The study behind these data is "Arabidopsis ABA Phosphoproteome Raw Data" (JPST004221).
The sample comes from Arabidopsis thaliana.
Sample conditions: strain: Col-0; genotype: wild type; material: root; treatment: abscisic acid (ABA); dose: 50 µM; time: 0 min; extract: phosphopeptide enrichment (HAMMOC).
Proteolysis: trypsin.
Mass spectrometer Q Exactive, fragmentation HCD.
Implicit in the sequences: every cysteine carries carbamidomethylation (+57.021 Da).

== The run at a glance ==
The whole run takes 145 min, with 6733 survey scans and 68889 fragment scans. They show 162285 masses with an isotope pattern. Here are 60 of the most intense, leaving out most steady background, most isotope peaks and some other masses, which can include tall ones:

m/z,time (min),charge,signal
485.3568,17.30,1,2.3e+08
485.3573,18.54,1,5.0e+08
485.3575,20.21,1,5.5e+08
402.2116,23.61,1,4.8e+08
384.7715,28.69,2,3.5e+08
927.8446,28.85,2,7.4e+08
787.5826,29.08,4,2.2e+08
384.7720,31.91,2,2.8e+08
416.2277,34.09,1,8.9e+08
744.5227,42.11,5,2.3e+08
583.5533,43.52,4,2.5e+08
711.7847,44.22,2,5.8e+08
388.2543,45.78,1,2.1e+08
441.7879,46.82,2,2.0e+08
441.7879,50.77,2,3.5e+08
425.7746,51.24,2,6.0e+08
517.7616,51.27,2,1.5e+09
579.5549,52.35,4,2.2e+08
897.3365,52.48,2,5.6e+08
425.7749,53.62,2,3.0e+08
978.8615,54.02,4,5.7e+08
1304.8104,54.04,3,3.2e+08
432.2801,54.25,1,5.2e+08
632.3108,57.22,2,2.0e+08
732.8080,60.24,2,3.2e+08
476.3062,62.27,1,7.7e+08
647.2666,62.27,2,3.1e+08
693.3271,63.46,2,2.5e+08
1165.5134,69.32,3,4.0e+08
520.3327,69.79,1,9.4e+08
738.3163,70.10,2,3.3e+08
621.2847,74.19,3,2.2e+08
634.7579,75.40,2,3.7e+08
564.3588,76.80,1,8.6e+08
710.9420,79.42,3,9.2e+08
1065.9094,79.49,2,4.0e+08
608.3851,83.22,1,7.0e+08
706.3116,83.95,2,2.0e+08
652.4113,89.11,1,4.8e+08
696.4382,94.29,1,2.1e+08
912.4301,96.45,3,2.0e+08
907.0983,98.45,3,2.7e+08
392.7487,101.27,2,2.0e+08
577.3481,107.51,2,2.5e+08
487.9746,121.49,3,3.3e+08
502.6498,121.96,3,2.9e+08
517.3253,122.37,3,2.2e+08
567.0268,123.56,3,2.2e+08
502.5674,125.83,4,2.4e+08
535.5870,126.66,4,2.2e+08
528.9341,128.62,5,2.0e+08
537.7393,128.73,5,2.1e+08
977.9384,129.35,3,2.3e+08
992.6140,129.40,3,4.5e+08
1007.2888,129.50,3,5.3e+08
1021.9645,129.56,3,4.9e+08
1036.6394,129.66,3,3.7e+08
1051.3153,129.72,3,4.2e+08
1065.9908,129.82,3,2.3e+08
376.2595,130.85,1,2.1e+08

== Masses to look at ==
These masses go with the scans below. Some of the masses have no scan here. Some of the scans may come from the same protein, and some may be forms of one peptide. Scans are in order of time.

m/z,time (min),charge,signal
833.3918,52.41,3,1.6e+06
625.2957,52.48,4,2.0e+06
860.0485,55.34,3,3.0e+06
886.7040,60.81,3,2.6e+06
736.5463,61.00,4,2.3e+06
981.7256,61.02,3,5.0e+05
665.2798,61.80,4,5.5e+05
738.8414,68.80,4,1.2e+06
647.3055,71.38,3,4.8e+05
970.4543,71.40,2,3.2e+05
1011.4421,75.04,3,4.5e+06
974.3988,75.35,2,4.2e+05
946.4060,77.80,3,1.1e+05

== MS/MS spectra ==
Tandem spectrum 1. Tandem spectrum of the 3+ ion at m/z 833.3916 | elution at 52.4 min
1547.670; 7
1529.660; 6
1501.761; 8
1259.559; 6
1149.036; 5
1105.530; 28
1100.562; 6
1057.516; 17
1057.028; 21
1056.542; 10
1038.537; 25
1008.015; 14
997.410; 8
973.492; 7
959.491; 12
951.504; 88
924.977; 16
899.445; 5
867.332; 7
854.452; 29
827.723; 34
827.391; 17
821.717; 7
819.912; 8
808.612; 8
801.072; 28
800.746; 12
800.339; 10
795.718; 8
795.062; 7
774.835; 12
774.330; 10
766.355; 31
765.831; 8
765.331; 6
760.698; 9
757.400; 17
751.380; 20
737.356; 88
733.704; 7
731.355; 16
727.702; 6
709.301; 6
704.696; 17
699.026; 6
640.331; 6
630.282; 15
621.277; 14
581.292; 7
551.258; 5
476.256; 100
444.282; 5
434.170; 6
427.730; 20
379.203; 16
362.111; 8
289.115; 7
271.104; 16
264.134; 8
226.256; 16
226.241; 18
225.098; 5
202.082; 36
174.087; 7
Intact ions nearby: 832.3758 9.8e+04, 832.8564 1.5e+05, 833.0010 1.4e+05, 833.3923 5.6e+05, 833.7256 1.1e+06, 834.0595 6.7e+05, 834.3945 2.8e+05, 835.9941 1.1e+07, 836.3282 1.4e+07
Matches: {"NSSPPS[Phospho]PLHPAASHSPPPPQPYR": "99%"}
Source protein: Phospholipase-like protein (PEARLI 4) family protein (At4g38550, A0A1P8B5D8)
Fragment ions: 757.40 -> y6, 379.20 -> y6++, 854.45 -> y7, 427.73 -> y7++, 951.50 -> y8, 476.26 -> y8++, 1038.54 -> y9, 1501.76 -> y14, 751.38 -> y14++, 819.91 -> y15++, 924.98 -> y17++, 1105.53 -> y20++, 737.36 -> y20+++, 202.08 -> b2, 289.12 -> b3, 997.41 -> b9, 1547.67 -> b15, 774.33 -> b15++, 959.49 -> y18-H3PO4++, 1008.02 -> y19-H3PO4++, 1056.54 -> y20-H3PO4++, 271.10 -> b3-H2O, 899.45 -> b9-H3PO4, 1529.66 -> b15-H2O, 765.33 -> b15-H2O++, 174.09 -> a2, 827.39 -> precursor-H2O+++, 827.72 -> precursor-NH3+++, 225.10 -> SH internal, 362.11 -> PPS[Phospho] internal, 551.26 -> PAASHS internal, 765.83 -> b15-H2O++ isotope, 774.84 -> b15++ isotope

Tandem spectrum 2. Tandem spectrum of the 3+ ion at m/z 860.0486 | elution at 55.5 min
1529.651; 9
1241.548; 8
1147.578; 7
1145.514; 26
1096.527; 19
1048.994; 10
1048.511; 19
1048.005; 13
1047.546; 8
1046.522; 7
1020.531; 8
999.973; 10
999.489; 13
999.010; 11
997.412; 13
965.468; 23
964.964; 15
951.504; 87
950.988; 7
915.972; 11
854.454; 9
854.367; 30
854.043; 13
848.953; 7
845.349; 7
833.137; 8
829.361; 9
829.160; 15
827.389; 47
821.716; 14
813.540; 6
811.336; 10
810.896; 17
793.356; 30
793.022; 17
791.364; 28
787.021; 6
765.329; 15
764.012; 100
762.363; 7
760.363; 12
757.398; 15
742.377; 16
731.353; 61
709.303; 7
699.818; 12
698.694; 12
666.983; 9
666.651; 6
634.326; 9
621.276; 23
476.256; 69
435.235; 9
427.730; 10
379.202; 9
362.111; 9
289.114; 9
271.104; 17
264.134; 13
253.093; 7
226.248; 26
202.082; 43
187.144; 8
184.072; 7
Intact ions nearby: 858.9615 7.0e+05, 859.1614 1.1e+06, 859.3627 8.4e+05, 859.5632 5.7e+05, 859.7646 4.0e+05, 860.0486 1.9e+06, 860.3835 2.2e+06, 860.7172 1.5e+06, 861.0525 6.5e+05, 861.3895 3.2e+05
Relative to scan 1, the neutral mass is about 79.97 Da heavier. Recurring here: scan 1's b3, b9, y6, y6++, y7, y7++, y8 and y8++. Shifted by that mass, divided by the ion's charge: scan 1's y14++ to 791.36, y17++ to 964.96, y20++ to 1145.51, y20+++ to 764.01.
Matches: {"NSSPPS[Phospho]PLHPAASHS[Phospho]PPPPQPYR": "65%", "NSSPPS[Phospho]PLHPAAS[Phospho]HSPPPPQPYR": "35%"}
Source protein: Phospholipase-like protein (PEARLI 4) family protein (At4g38550, A0A1P8B5D8)
Fragment ions (best match): 435.24 -> y3, 757.40 -> y6, 379.20 -> y6++, 854.45 -> y7, 427.73 -> y7++, 951.50 -> y8, 476.26 -> y8++, 791.36 -> y14++, 964.96 -> y17++, 1145.51 -> y20++, 764.01 -> y20+++, 793.02 -> y21+++, 202.08 -> b2, 289.11 -> b3, 997.41 -> b9, 1020.53 -> y9-H3PO4, 742.38 -> y14-H3PO4++, 915.97 -> y17-H3PO4++, 1048.01 -> y19-H3PO4++, 1096.53 -> y20-H3PO4++, 184.07 -> b2-H2O, 271.10 -> b3-H2O, 1529.65 -> b15-H3PO4, 765.33 -> b15-H3PO4++, 827.39 -> precursor-H3PO4+++, 854.04 -> precursor-H2O+++, 854.37 -> precursor-NH3+++, 362.11 -> PPS[Phospho] internal, 709.30 -> PPS[Phospho]PLH internal, 793.36 -> y21+++ isotope, 965.47 -> y17++ isotope, 1048.51 -> y19-H3PO4++ isotope

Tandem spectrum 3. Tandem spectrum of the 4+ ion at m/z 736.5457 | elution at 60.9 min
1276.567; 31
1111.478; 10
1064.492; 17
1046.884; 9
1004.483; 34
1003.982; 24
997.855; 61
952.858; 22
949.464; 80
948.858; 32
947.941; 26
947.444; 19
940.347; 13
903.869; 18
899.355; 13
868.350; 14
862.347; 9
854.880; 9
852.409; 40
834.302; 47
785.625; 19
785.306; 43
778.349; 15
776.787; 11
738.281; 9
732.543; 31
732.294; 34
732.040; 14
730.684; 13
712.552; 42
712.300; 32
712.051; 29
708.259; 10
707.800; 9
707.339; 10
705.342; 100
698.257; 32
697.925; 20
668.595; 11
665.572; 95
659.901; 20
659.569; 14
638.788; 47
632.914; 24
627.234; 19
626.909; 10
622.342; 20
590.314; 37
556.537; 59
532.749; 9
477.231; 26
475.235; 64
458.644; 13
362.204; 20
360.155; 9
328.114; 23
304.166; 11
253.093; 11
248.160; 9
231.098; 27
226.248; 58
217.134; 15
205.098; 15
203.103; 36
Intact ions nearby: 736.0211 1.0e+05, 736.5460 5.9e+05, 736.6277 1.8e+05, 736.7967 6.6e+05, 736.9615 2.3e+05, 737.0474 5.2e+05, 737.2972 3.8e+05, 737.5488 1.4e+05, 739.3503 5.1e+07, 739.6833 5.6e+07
Matches: {"TEEHS[Phospho]DHEELQHDPDDPFDIDNTK": "95%", "T[Phospho]EEHSDHEELQHDPDDPFDIDNTK": "5%"}
Source protein: Calcium-transporting ATPase 9, plasma membrane-type (ACA9, Q9LU41)
Fragment ions (best match): 248.16 -> y2, 362.20 -> y3, 477.23 -> y4, 590.31 -> y5, 705.34 -> y6, 852.41 -> y7, 949.46 -> y8, 475.24 -> y8++, 1064.49 -> y9, 532.75 -> y9++, 1276.57 -> y11, 638.79 -> y11++, 231.10 -> b2, 458.64 -> b7++, 708.26 -> b11++, 776.79 -> b12++, 834.30 -> b13++, 556.54 -> b13+++, 940.35 -> b15++, 627.23 -> b15+++, 997.86 -> b16++, 665.57 -> b16+++, 697.93 -> b17+++, 785.31 -> b13-H3PO4++, 948.86 -> b16-H3PO4++, 203.10 -> a2, 712.05 -> precursor-H3PO4++++, 732.04 -> precursor-H2O++++, 732.29 -> precursor-NH3++++, 253.09 -> DH internal, 328.11 -> DPD internal, 360.16 -> DPF internal, 698.26 -> b17+++ isotope, 712.30 -> precursor-H3PO4++++ isotope, 712.55 -> precursor-H3PO4++++ 2nd isotope, 732.54 -> precursor-NH3++++ isotope

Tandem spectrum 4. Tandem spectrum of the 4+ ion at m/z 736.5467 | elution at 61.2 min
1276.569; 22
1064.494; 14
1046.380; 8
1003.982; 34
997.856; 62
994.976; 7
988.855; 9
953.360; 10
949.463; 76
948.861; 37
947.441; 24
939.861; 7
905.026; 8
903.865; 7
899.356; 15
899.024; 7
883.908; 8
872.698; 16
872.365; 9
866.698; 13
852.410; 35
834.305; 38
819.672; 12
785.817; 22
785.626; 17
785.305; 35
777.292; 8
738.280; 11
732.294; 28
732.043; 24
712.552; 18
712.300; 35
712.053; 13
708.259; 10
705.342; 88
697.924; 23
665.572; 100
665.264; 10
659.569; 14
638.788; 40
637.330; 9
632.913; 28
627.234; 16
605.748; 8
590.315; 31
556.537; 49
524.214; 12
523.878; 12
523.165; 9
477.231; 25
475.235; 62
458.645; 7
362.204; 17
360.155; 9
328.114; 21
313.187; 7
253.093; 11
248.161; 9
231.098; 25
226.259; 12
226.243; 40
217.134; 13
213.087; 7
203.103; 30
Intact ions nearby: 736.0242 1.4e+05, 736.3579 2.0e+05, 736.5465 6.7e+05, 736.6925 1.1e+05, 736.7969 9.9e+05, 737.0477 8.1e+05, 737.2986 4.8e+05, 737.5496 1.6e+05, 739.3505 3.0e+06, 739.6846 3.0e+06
Same precursor as scan 3 and at about the same time. Shared peaks include that scan's y5, y6, y7, y8, y8++, y9, y11 and y11++.
Matches: {"TEEHS[Phospho]DHEELQHDPDDPFDIDNTK": "95%", "T[Phospho]EEHSDHEELQHDPDDPFDIDNTK": "5%"}
Source protein: Calcium-transporting ATPase 9, plasma membrane-type (ACA9, Q9LU41)
Fragment ions (best match): 248.16 -> y2, 362.20 -> y3, 477.23 -> y4, 590.32 -> y5, 705.34 -> y6, 852.41 -> y7, 949.46 -> y8, 475.24 -> y8++, 1064.49 -> y9, 1276.57 -> y11, 638.79 -> y11++, 905.03 -> y22+++, 231.10 -> b2, 458.65 -> b7++, 523.17 -> b8++, 708.26 -> b11++, 834.31 -> b13++, 556.54 -> b13+++, 627.23 -> b15+++, 997.86 -> b16++, 665.57 -> b16+++, 1046.38 -> b17++, 697.92 -> b17+++, 213.09 -> b2-H2O, 948.86 -> b16-H3PO4++, 988.86 -> b16-H2O++, 203.10 -> a2, 712.05 -> precursor-H3PO4++++, 732.04 -> precursor-H2O++++, 732.29 -> precursor-NH3++++, 253.09 -> DH internal, 328.11 -> DPD internal, 360.16 -> DPF internal, 712.30 -> precursor-H3PO4++++ isotope, 712.55 -> precursor-H3PO4++++ 2nd isotope

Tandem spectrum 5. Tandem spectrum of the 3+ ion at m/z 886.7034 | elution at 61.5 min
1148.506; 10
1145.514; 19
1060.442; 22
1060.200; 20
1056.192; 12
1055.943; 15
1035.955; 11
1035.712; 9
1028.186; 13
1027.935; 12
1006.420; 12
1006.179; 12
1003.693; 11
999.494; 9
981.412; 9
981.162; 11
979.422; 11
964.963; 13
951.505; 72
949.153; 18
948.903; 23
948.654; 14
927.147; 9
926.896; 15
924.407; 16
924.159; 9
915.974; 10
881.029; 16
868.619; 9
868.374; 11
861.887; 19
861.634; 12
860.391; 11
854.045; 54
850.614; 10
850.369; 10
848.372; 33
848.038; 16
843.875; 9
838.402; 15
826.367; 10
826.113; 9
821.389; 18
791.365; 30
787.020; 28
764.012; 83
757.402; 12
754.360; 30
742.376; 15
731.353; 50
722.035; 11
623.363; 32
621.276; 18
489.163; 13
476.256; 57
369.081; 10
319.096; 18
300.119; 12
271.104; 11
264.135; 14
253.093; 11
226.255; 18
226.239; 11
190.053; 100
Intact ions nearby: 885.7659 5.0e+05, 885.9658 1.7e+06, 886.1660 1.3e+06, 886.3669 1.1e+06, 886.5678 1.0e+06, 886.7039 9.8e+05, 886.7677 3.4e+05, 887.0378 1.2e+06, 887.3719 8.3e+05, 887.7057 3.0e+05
Matches: {"NSS[Phospho]PPS[Phospho]PLHPAAS[Phospho]HSPPPPQPYR": "25%", "NSS[Phospho]PPS[Phospho]PLHPAASHS[Phospho]PPPPQPYR": "20%", "NS[Phospho]SPPS[Phospho]PLHPAAS[Phospho]HSPPPPQPYR": "10%", "NS[Phospho]SPPS[Phospho]PLHPAASHS[Phospho]PPPPQPYR": "5%"}
Source protein: Phospholipase-like protein (PEARLI 4) family protein (At4g38550, A0A1P8B5D8), if the peptide is right
Fragment ions (best match): 757.40 -> y6, 951.51 -> y8, 476.26 -> y8++, 791.37 -> y14++, 964.96 -> y17++, 1145.51 -> y20++, 764.01 -> y20+++, 369.08 -> b3, 742.38 -> y14-H3PO4++, 915.97 -> y17-H3PO4++, 271.10 -> b3-H3PO4, 854.05 -> precursor-H3PO4+++, 881.03 -> precursor-NH3+++

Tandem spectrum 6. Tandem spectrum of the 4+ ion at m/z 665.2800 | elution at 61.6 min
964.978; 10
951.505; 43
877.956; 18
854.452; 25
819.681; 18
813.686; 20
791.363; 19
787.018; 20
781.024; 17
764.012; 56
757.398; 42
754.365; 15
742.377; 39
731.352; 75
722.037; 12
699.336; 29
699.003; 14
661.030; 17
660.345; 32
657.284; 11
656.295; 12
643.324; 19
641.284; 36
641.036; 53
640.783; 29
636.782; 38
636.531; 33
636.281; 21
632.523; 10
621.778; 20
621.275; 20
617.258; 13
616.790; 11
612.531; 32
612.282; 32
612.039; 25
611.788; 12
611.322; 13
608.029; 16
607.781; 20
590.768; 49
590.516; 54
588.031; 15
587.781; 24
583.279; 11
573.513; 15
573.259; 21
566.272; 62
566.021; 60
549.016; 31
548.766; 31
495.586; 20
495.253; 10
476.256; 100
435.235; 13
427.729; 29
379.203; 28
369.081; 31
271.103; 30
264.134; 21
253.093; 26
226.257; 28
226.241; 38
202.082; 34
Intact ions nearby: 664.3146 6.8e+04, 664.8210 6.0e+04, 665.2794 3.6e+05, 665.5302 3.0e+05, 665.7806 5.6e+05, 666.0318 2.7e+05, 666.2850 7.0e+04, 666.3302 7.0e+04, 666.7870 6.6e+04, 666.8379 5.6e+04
Relative to scan 1, this peptide measures about 159.94 Da heavier. Shared peaks include scan 1's b2, y6, y6++, y7, y7++, y8 and y8++.
Matches: {"NSS[Phospho]PPS[Phospho]PLHPAASHS[Phospho]PPPPQPYR": "60%", "NSS[Phospho]PPS[Phospho]PLHPAAS[Phospho]HSPPPPQPYR": "25%"}
Source protein: Phospholipase-like protein (PEARLI 4) family protein (At4g38550, A0A1P8B5D8)
Fragment ions (best match): 435.24 -> y3, 660.35 -> y5, 757.40 -> y6, 379.20 -> y6++, 854.45 -> y7, 427.73 -> y7++, 951.51 -> y8, 476.26 -> y8++, 791.36 -> y14++, 764.01 -> y20+++, 573.26 -> y20++++, 819.68 -> y21+++, 202.08 -> b2, 369.08 -> b3, 643.32 -> y5-NH3, 742.38 -> y14-H3PO4++, 271.10 -> b3-H3PO4, 640.78 -> precursor-H3PO4++++, 573.51 -> y20++++ isotope, 641.04 -> precursor-H3PO4++++ isotope, 641.28 -> precursor-H3PO4++++ 2nd isotope

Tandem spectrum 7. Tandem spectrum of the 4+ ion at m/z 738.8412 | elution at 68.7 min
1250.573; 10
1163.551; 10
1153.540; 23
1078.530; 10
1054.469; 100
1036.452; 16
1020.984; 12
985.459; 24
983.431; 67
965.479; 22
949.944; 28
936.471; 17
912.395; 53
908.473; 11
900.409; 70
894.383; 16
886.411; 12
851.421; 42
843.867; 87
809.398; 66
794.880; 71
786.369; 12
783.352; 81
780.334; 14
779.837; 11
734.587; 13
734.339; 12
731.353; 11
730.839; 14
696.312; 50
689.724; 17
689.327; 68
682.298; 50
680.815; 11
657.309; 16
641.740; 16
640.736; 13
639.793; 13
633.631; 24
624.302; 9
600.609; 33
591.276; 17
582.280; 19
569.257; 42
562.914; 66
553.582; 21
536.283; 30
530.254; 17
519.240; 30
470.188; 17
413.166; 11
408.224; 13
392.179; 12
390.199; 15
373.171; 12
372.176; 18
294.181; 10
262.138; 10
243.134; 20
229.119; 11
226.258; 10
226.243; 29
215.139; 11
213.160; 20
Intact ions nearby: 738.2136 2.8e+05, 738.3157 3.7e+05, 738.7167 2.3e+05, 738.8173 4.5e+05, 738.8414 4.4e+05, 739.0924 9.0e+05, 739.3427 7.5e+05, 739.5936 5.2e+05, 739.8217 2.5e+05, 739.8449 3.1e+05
Matches: {"IVSENST[Phospho]PVHHNYQIVAAETYEQDK": "55%", "IVSENS[Phospho]TPVHHNYQIVAAETYEQDK": "25%", "IVS[Phospho]ENSTPVHHNYQIVAAETYEQDK": "20%"}
Source protein: Phospholipase-like protein (PEARLI 4) family protein (At4g38550, A0A1P8B5D8)
Fragment ions (best match): 262.14 -> y2, 390.20 -> y3, 519.24 -> y4, 682.30 -> y5, 783.35 -> y6, 392.18 -> y6++, 912.40 -> y7, 983.43 -> y8, 1054.47 -> y9, 1153.54 -> y10, 213.16 -> b2, 779.84 -> b13++, 843.87 -> b14++, 562.91 -> b14+++, 900.41 -> b15++, 600.61 -> b15+++, 949.94 -> b16++, 633.63 -> b16+++, 985.46 -> b17++, 657.31 -> b17+++, 1020.98 -> b18++, 373.17 -> y3-NH3, 894.38 -> y7-H2O, 1036.45 -> y9-H2O, 689.33 -> y12-NH3++, 794.88 -> b14-H3PO4++, 851.42 -> b15-H3PO4++, 936.47 -> b17-H3PO4++, 734.34 -> precursor-H2O++++, 734.59 -> precursor-NH3++++, 780.33 -> b13++ isotope

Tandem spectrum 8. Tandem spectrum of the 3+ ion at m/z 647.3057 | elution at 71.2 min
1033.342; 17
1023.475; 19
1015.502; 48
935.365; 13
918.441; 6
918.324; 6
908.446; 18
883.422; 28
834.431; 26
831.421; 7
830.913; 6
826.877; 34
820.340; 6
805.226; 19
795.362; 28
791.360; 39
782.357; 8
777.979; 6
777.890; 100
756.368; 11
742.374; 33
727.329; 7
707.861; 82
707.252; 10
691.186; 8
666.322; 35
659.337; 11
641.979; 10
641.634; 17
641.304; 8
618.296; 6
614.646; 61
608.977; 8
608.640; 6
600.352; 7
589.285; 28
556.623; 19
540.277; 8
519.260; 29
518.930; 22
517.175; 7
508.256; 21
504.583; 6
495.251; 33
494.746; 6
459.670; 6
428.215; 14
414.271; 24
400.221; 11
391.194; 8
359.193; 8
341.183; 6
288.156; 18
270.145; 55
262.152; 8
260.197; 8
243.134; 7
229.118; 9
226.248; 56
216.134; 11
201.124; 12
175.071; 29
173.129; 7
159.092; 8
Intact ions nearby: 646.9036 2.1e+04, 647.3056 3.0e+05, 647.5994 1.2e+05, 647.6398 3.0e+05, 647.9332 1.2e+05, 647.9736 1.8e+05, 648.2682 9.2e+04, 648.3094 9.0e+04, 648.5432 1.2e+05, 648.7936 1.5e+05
Matches: {"SSLAS[Phospho]PSSKPSACWPGIK": "99%"}
Source protein: Nucleoporin-like protein (At5g20200, F4K465)
Fragment ions: 260.20 -> y2, 414.27 -> y4, 600.35 -> y5, 831.42 -> y7, 1015.50 -> y9, 508.26 -> y9++, 659.34 -> y12++, 707.86 -> y13++, 791.36 -> y14++, 826.88 -> y15++, 883.42 -> y16++, 589.29 -> y16+++, 618.30 -> y17+++, 175.07 -> b2, 288.16 -> b3, 359.19 -> b4, 742.37 -> y14-H3PO4++, 782.36 -> y14-H2O++, 777.89 -> y15-H3PO4++, 834.43 -> y16-H3PO4++, 270.15 -> b3-H2O, 341.18 -> b4-H2O, 428.22 -> b5-H3PO4, 614.65 -> precursor-H3PO4+++, 641.30 -> precursor-H2O+++, 641.63 -> precursor-NH3+++, 173.13 -> SL-CO internal, 201.12 -> SL internal, 216.13 -> SK internal, 400.22 -> PSSK internal, 159.09 -> W immonium

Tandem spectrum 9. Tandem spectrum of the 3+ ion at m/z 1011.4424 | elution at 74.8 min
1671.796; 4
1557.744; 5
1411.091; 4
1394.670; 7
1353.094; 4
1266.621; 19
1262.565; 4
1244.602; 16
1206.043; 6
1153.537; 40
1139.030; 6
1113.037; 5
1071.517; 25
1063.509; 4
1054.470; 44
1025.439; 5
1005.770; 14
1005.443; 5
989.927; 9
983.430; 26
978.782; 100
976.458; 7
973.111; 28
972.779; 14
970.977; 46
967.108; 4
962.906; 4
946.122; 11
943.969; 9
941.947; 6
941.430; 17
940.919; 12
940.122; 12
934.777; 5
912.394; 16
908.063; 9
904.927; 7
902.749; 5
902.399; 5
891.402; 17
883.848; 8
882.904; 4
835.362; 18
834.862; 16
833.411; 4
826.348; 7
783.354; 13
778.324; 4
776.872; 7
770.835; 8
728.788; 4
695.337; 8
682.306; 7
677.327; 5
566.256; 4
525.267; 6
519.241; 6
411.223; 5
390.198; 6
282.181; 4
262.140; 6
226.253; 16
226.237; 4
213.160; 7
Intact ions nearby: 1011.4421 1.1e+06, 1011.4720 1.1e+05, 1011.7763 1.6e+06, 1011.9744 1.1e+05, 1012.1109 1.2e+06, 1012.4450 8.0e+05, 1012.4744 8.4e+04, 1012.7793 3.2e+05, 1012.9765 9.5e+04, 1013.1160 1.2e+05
Matches: {"IVS[Phospho]ENST[Phospho]PVHHNYQIVAAETYEQDK": "45%", "LVS[Phospho]ENST[Phospho]PVHHNYQIVAAETYEQDK": "45%"}
Source protein: Phospholipase-like protein (PEARLI 4) family protein (At4g38550, A0A1P8B5D8)
Fragment ions (best match): 262.14 -> y2, 390.20 -> y3, 519.24 -> y4, 682.31 -> y5, 783.35 -> y6, 912.39 -> y7, 983.43 -> y8, 1054.47 -> y9, 1153.54 -> y10, 1266.62 -> y11, 1394.67 -> y12, 1557.74 -> y13, 1671.80 -> y14, 904.93 -> y15++, 1071.52 -> y18++, 1262.57 -> y21++, 213.16 -> b2, 883.85 -> b14++, 989.93 -> b16++, 1025.44 -> b17++, 1113.04 -> y19-H3PO4++, 282.18 -> b3-H3PO4, 411.22 -> b4-H3PO4, 525.27 -> b5-H3PO4, 770.84 -> b13-H3PO4++, 834.86 -> b14-H3PO4++, 891.40 -> b15-H3PO4++, 976.46 -> b17-H3PO4++, 978.78 -> precursor-H3PO4+++, 1005.44 -> precursor-H2O+++, 1005.77 -> precursor-NH3+++, 835.36 -> b14-H3PO4++ isotope

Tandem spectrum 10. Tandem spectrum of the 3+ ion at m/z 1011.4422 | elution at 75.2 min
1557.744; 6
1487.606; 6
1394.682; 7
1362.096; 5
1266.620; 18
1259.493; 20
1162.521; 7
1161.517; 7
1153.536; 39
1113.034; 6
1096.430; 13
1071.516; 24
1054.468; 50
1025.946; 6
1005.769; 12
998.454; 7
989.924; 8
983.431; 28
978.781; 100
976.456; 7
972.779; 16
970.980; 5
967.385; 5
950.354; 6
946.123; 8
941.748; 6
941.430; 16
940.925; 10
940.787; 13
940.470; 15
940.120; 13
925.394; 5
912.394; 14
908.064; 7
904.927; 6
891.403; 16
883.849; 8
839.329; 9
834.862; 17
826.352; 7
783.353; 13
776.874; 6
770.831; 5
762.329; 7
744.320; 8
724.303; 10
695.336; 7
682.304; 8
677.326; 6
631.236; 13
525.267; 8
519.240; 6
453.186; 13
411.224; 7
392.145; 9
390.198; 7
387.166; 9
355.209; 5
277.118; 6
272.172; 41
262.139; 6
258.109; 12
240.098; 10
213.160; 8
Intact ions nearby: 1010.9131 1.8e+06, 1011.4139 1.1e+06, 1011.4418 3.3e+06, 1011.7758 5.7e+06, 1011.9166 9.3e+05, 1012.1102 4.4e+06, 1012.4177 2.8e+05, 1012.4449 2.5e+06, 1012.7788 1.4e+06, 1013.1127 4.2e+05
Matches: {"IVS[Phospho]ENST[Phospho]PVHHNYQIVAAETYEQDK": "75%", "IVSENS[Phospho]T[Phospho]PVHHNYQIVAAETYEQDK": "15%"}
Source protein: Phospholipase-like protein (PEARLI 4) family protein (At4g38550, A0A1P8B5D8)
Fragment ions (best match): 262.14 -> y2, 390.20 -> y3, 519.24 -> y4, 682.30 -> y5, 783.35 -> y6, 912.39 -> y7, 983.43 -> y8, 1054.47 -> y9, 1153.54 -> y10, 1266.62 -> y11, 1394.68 -> y12, 1557.74 -> y13, 904.93 -> y15++, 1071.52 -> y18++, 213.16 -> b2, 883.85 -> b14++, 989.92 -> b16++, 1113.03 -> y19-H3PO4++, 411.22 -> b4-H3PO4, 525.27 -> b5-H3PO4, 770.83 -> b13-H3PO4++, 834.86 -> b14-H3PO4++, 891.40 -> b15-H3PO4++, 976.46 -> b17-H3PO4++, 978.78 -> precursor-H3PO4+++, 1005.77 -> precursor-NH3+++, 240.10 -> EQ-H2O internal, 258.11 -> EQ internal

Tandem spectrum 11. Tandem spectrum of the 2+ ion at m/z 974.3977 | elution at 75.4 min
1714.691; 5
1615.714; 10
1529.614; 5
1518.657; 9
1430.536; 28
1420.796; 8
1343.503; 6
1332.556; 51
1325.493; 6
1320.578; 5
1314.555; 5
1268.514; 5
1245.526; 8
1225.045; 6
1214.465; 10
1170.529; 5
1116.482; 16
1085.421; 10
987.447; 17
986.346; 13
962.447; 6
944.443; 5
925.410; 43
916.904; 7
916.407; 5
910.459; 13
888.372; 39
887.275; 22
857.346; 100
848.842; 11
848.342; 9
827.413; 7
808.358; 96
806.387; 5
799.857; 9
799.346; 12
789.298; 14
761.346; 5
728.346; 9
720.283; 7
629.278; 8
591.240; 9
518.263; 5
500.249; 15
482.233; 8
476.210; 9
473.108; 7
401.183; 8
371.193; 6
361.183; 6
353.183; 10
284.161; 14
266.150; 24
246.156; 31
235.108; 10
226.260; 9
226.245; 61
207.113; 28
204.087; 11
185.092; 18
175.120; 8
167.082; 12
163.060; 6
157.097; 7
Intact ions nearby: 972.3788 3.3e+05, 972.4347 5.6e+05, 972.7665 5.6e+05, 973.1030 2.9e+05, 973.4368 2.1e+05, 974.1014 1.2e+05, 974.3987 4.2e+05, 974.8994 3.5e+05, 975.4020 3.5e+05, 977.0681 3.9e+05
Matches: {"SFPSVSEEVVS[Phospho]EDDDAR": "99%"}
Source protein: Nucleoporin-like protein (At5g20200, F4K465)
Fragment ions: 175.12 -> y1, 246.16 -> y2, 361.18 -> y3, 476.21 -> y4, 591.24 -> y5, 720.28 -> y6, 887.28 -> y7, 986.35 -> y8, 1085.42 -> y9, 1214.47 -> y10, 1343.50 -> y11, 1430.54 -> y12, 1529.61 -> y13, 857.35 -> y15++, 235.11 -> b2, 518.26 -> b5, 962.45 -> b9, 789.30 -> y7-H3PO4, 888.37 -> y8-H3PO4, 987.45 -> y9-H3PO4, 1116.48 -> y10-H3PO4, 1245.53 -> y11-H3PO4, 1325.49 -> y11-H2O, 1332.56 -> y12-H3PO4, 1518.66 -> y14-H3PO4, 1615.71 -> y15-H3PO4, 808.36 -> y15-H3PO4++, 848.34 -> y15-H2O++, 848.84 -> y15-NH3++, 401.18 -> b4-H2O, 500.25 -> b5-H2O, 944.44 -> b9-H2O, 207.11 -> a2, 925.41 -> precursor-H3PO4++, 157.10 -> PS-CO internal, 167.08 -> PS-H2O internal, 185.09 -> PS internal, 266.15 -> PSV-H2O internal, 284.16 -> PSV internal, 371.19 -> PSVS internal, 629.28 -> PSVSEE internal

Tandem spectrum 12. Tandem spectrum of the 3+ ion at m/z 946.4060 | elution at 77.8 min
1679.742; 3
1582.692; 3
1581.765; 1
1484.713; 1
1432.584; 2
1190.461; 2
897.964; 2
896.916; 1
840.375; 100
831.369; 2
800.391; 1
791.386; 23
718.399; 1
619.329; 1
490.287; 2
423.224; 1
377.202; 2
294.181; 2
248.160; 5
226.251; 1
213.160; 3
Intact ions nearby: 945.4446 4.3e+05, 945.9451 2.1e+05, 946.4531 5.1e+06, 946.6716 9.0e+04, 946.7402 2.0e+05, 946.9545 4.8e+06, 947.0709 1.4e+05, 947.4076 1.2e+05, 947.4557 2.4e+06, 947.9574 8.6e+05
Matches: {"NYESGKEESQSM[Oxidation]ISEAYVS[Phospho]VANYR": "25%", "NYESGKEESQSM[Oxidation]IS[Phospho]EAYVSVANYR": "10%", "NYESGKEESQS[Phospho]M[Oxidation]ISEAYVSVANYR": "5%", "NYESGKEES[Phospho]QSM[Oxidation]ISEAYVSVANYR": "5%"}
Source protein: Phospholipase-like protein (PEARLI 4) family protein (At4g38550, A0A1P8B5D8), if the peptide is right
Fragment ions (best match): no assignments

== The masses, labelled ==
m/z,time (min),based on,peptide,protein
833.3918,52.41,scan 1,NSSPPS[Phospho]PLHPAASHSPPPPQPYR,Phospholipase-like protein (PEARLI 4) family protein (A0A1P8B5D8)
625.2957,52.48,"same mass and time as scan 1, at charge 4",NSSPPS[Phospho]PLHPAASHSPPPPQPYR,Phospholipase-like protein (PEARLI 4) family protein (A0A1P8B5D8)
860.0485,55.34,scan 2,NSSPPS[Phospho]PLHPAASHS[Phospho]PPPPQPYR (site uncertain),Phospholipase-like protein (PEARLI 4) family protein (A0A1P8B5D8)
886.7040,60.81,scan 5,NSS[Phospho]PPS[Phospho]PLHPAAS[Phospho]HSPPPPQPYR (only a guess),"Phospholipase-like protein (PEARLI 4) family protein (A0A1P8B5D8), if the peptide is right"
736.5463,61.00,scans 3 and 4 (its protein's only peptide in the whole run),TEEHS[Phospho]DHEELQHDPDDPFDIDNTK (site uncertain),ACA9 (rests on one peptide)
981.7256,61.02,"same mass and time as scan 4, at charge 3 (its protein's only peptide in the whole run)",TEEHS[Phospho]DHEELQHDPDDPFDIDNTK (site uncertain),ACA9 (rests on one peptide)
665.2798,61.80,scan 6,NSS[Phospho]PPS[Phospho]PLHPAASHS[Phospho]PPPPQPYR (site uncertain),Phospholipase-like protein (PEARLI 4) family protein (A0A1P8B5D8)
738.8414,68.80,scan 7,IVSENST[Phospho]PVHHNYQIVAAETYEQDK (site uncertain),Phospholipase-like protein (PEARLI 4) family protein (A0A1P8B5D8)
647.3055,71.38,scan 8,SSLAS[Phospho]PSSKPSACWPGIK,Nucleoporin-like protein (F4K465)
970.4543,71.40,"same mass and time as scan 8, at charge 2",SSLAS[Phospho]PSSKPSACWPGIK,Nucleoporin-like protein (F4K465)
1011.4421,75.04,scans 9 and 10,IVS[Phospho]ENST[Phospho]PVHHNYQIVAAETYEQDK (site uncertain),Phospholipase-like protein (PEARLI 4) family protein (A0A1P8B5D8)
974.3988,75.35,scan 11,SFPSVSEEVVS[Phospho]EDDDAR,Nucleoporin-like protein (F4K465)
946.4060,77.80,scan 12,NYESGKEESQSM[Oxidation]ISEAYVS[Phospho]VANYR (only a guess),"Phospholipase-like protein (PEARLI 4) family protein (A0A1P8B5D8), if the peptide is right"

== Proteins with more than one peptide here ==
- Scans 1, 2, 6, 7, 9 and 10: 2 peptides of Phospholipase-like protein (PEARLI 4) family protein (At4g38550, A0A1P8B5D8). These scans cover residues 312-334 and 398-422 of its 649 residues. Scans 5 and 12 may belong here too.
- Scans 8 and 11: 2 peptides of Nucleoporin-like protein (At5g20200, F4K465). These scans cover residues 294-311 and 719-735 of its 762 residues.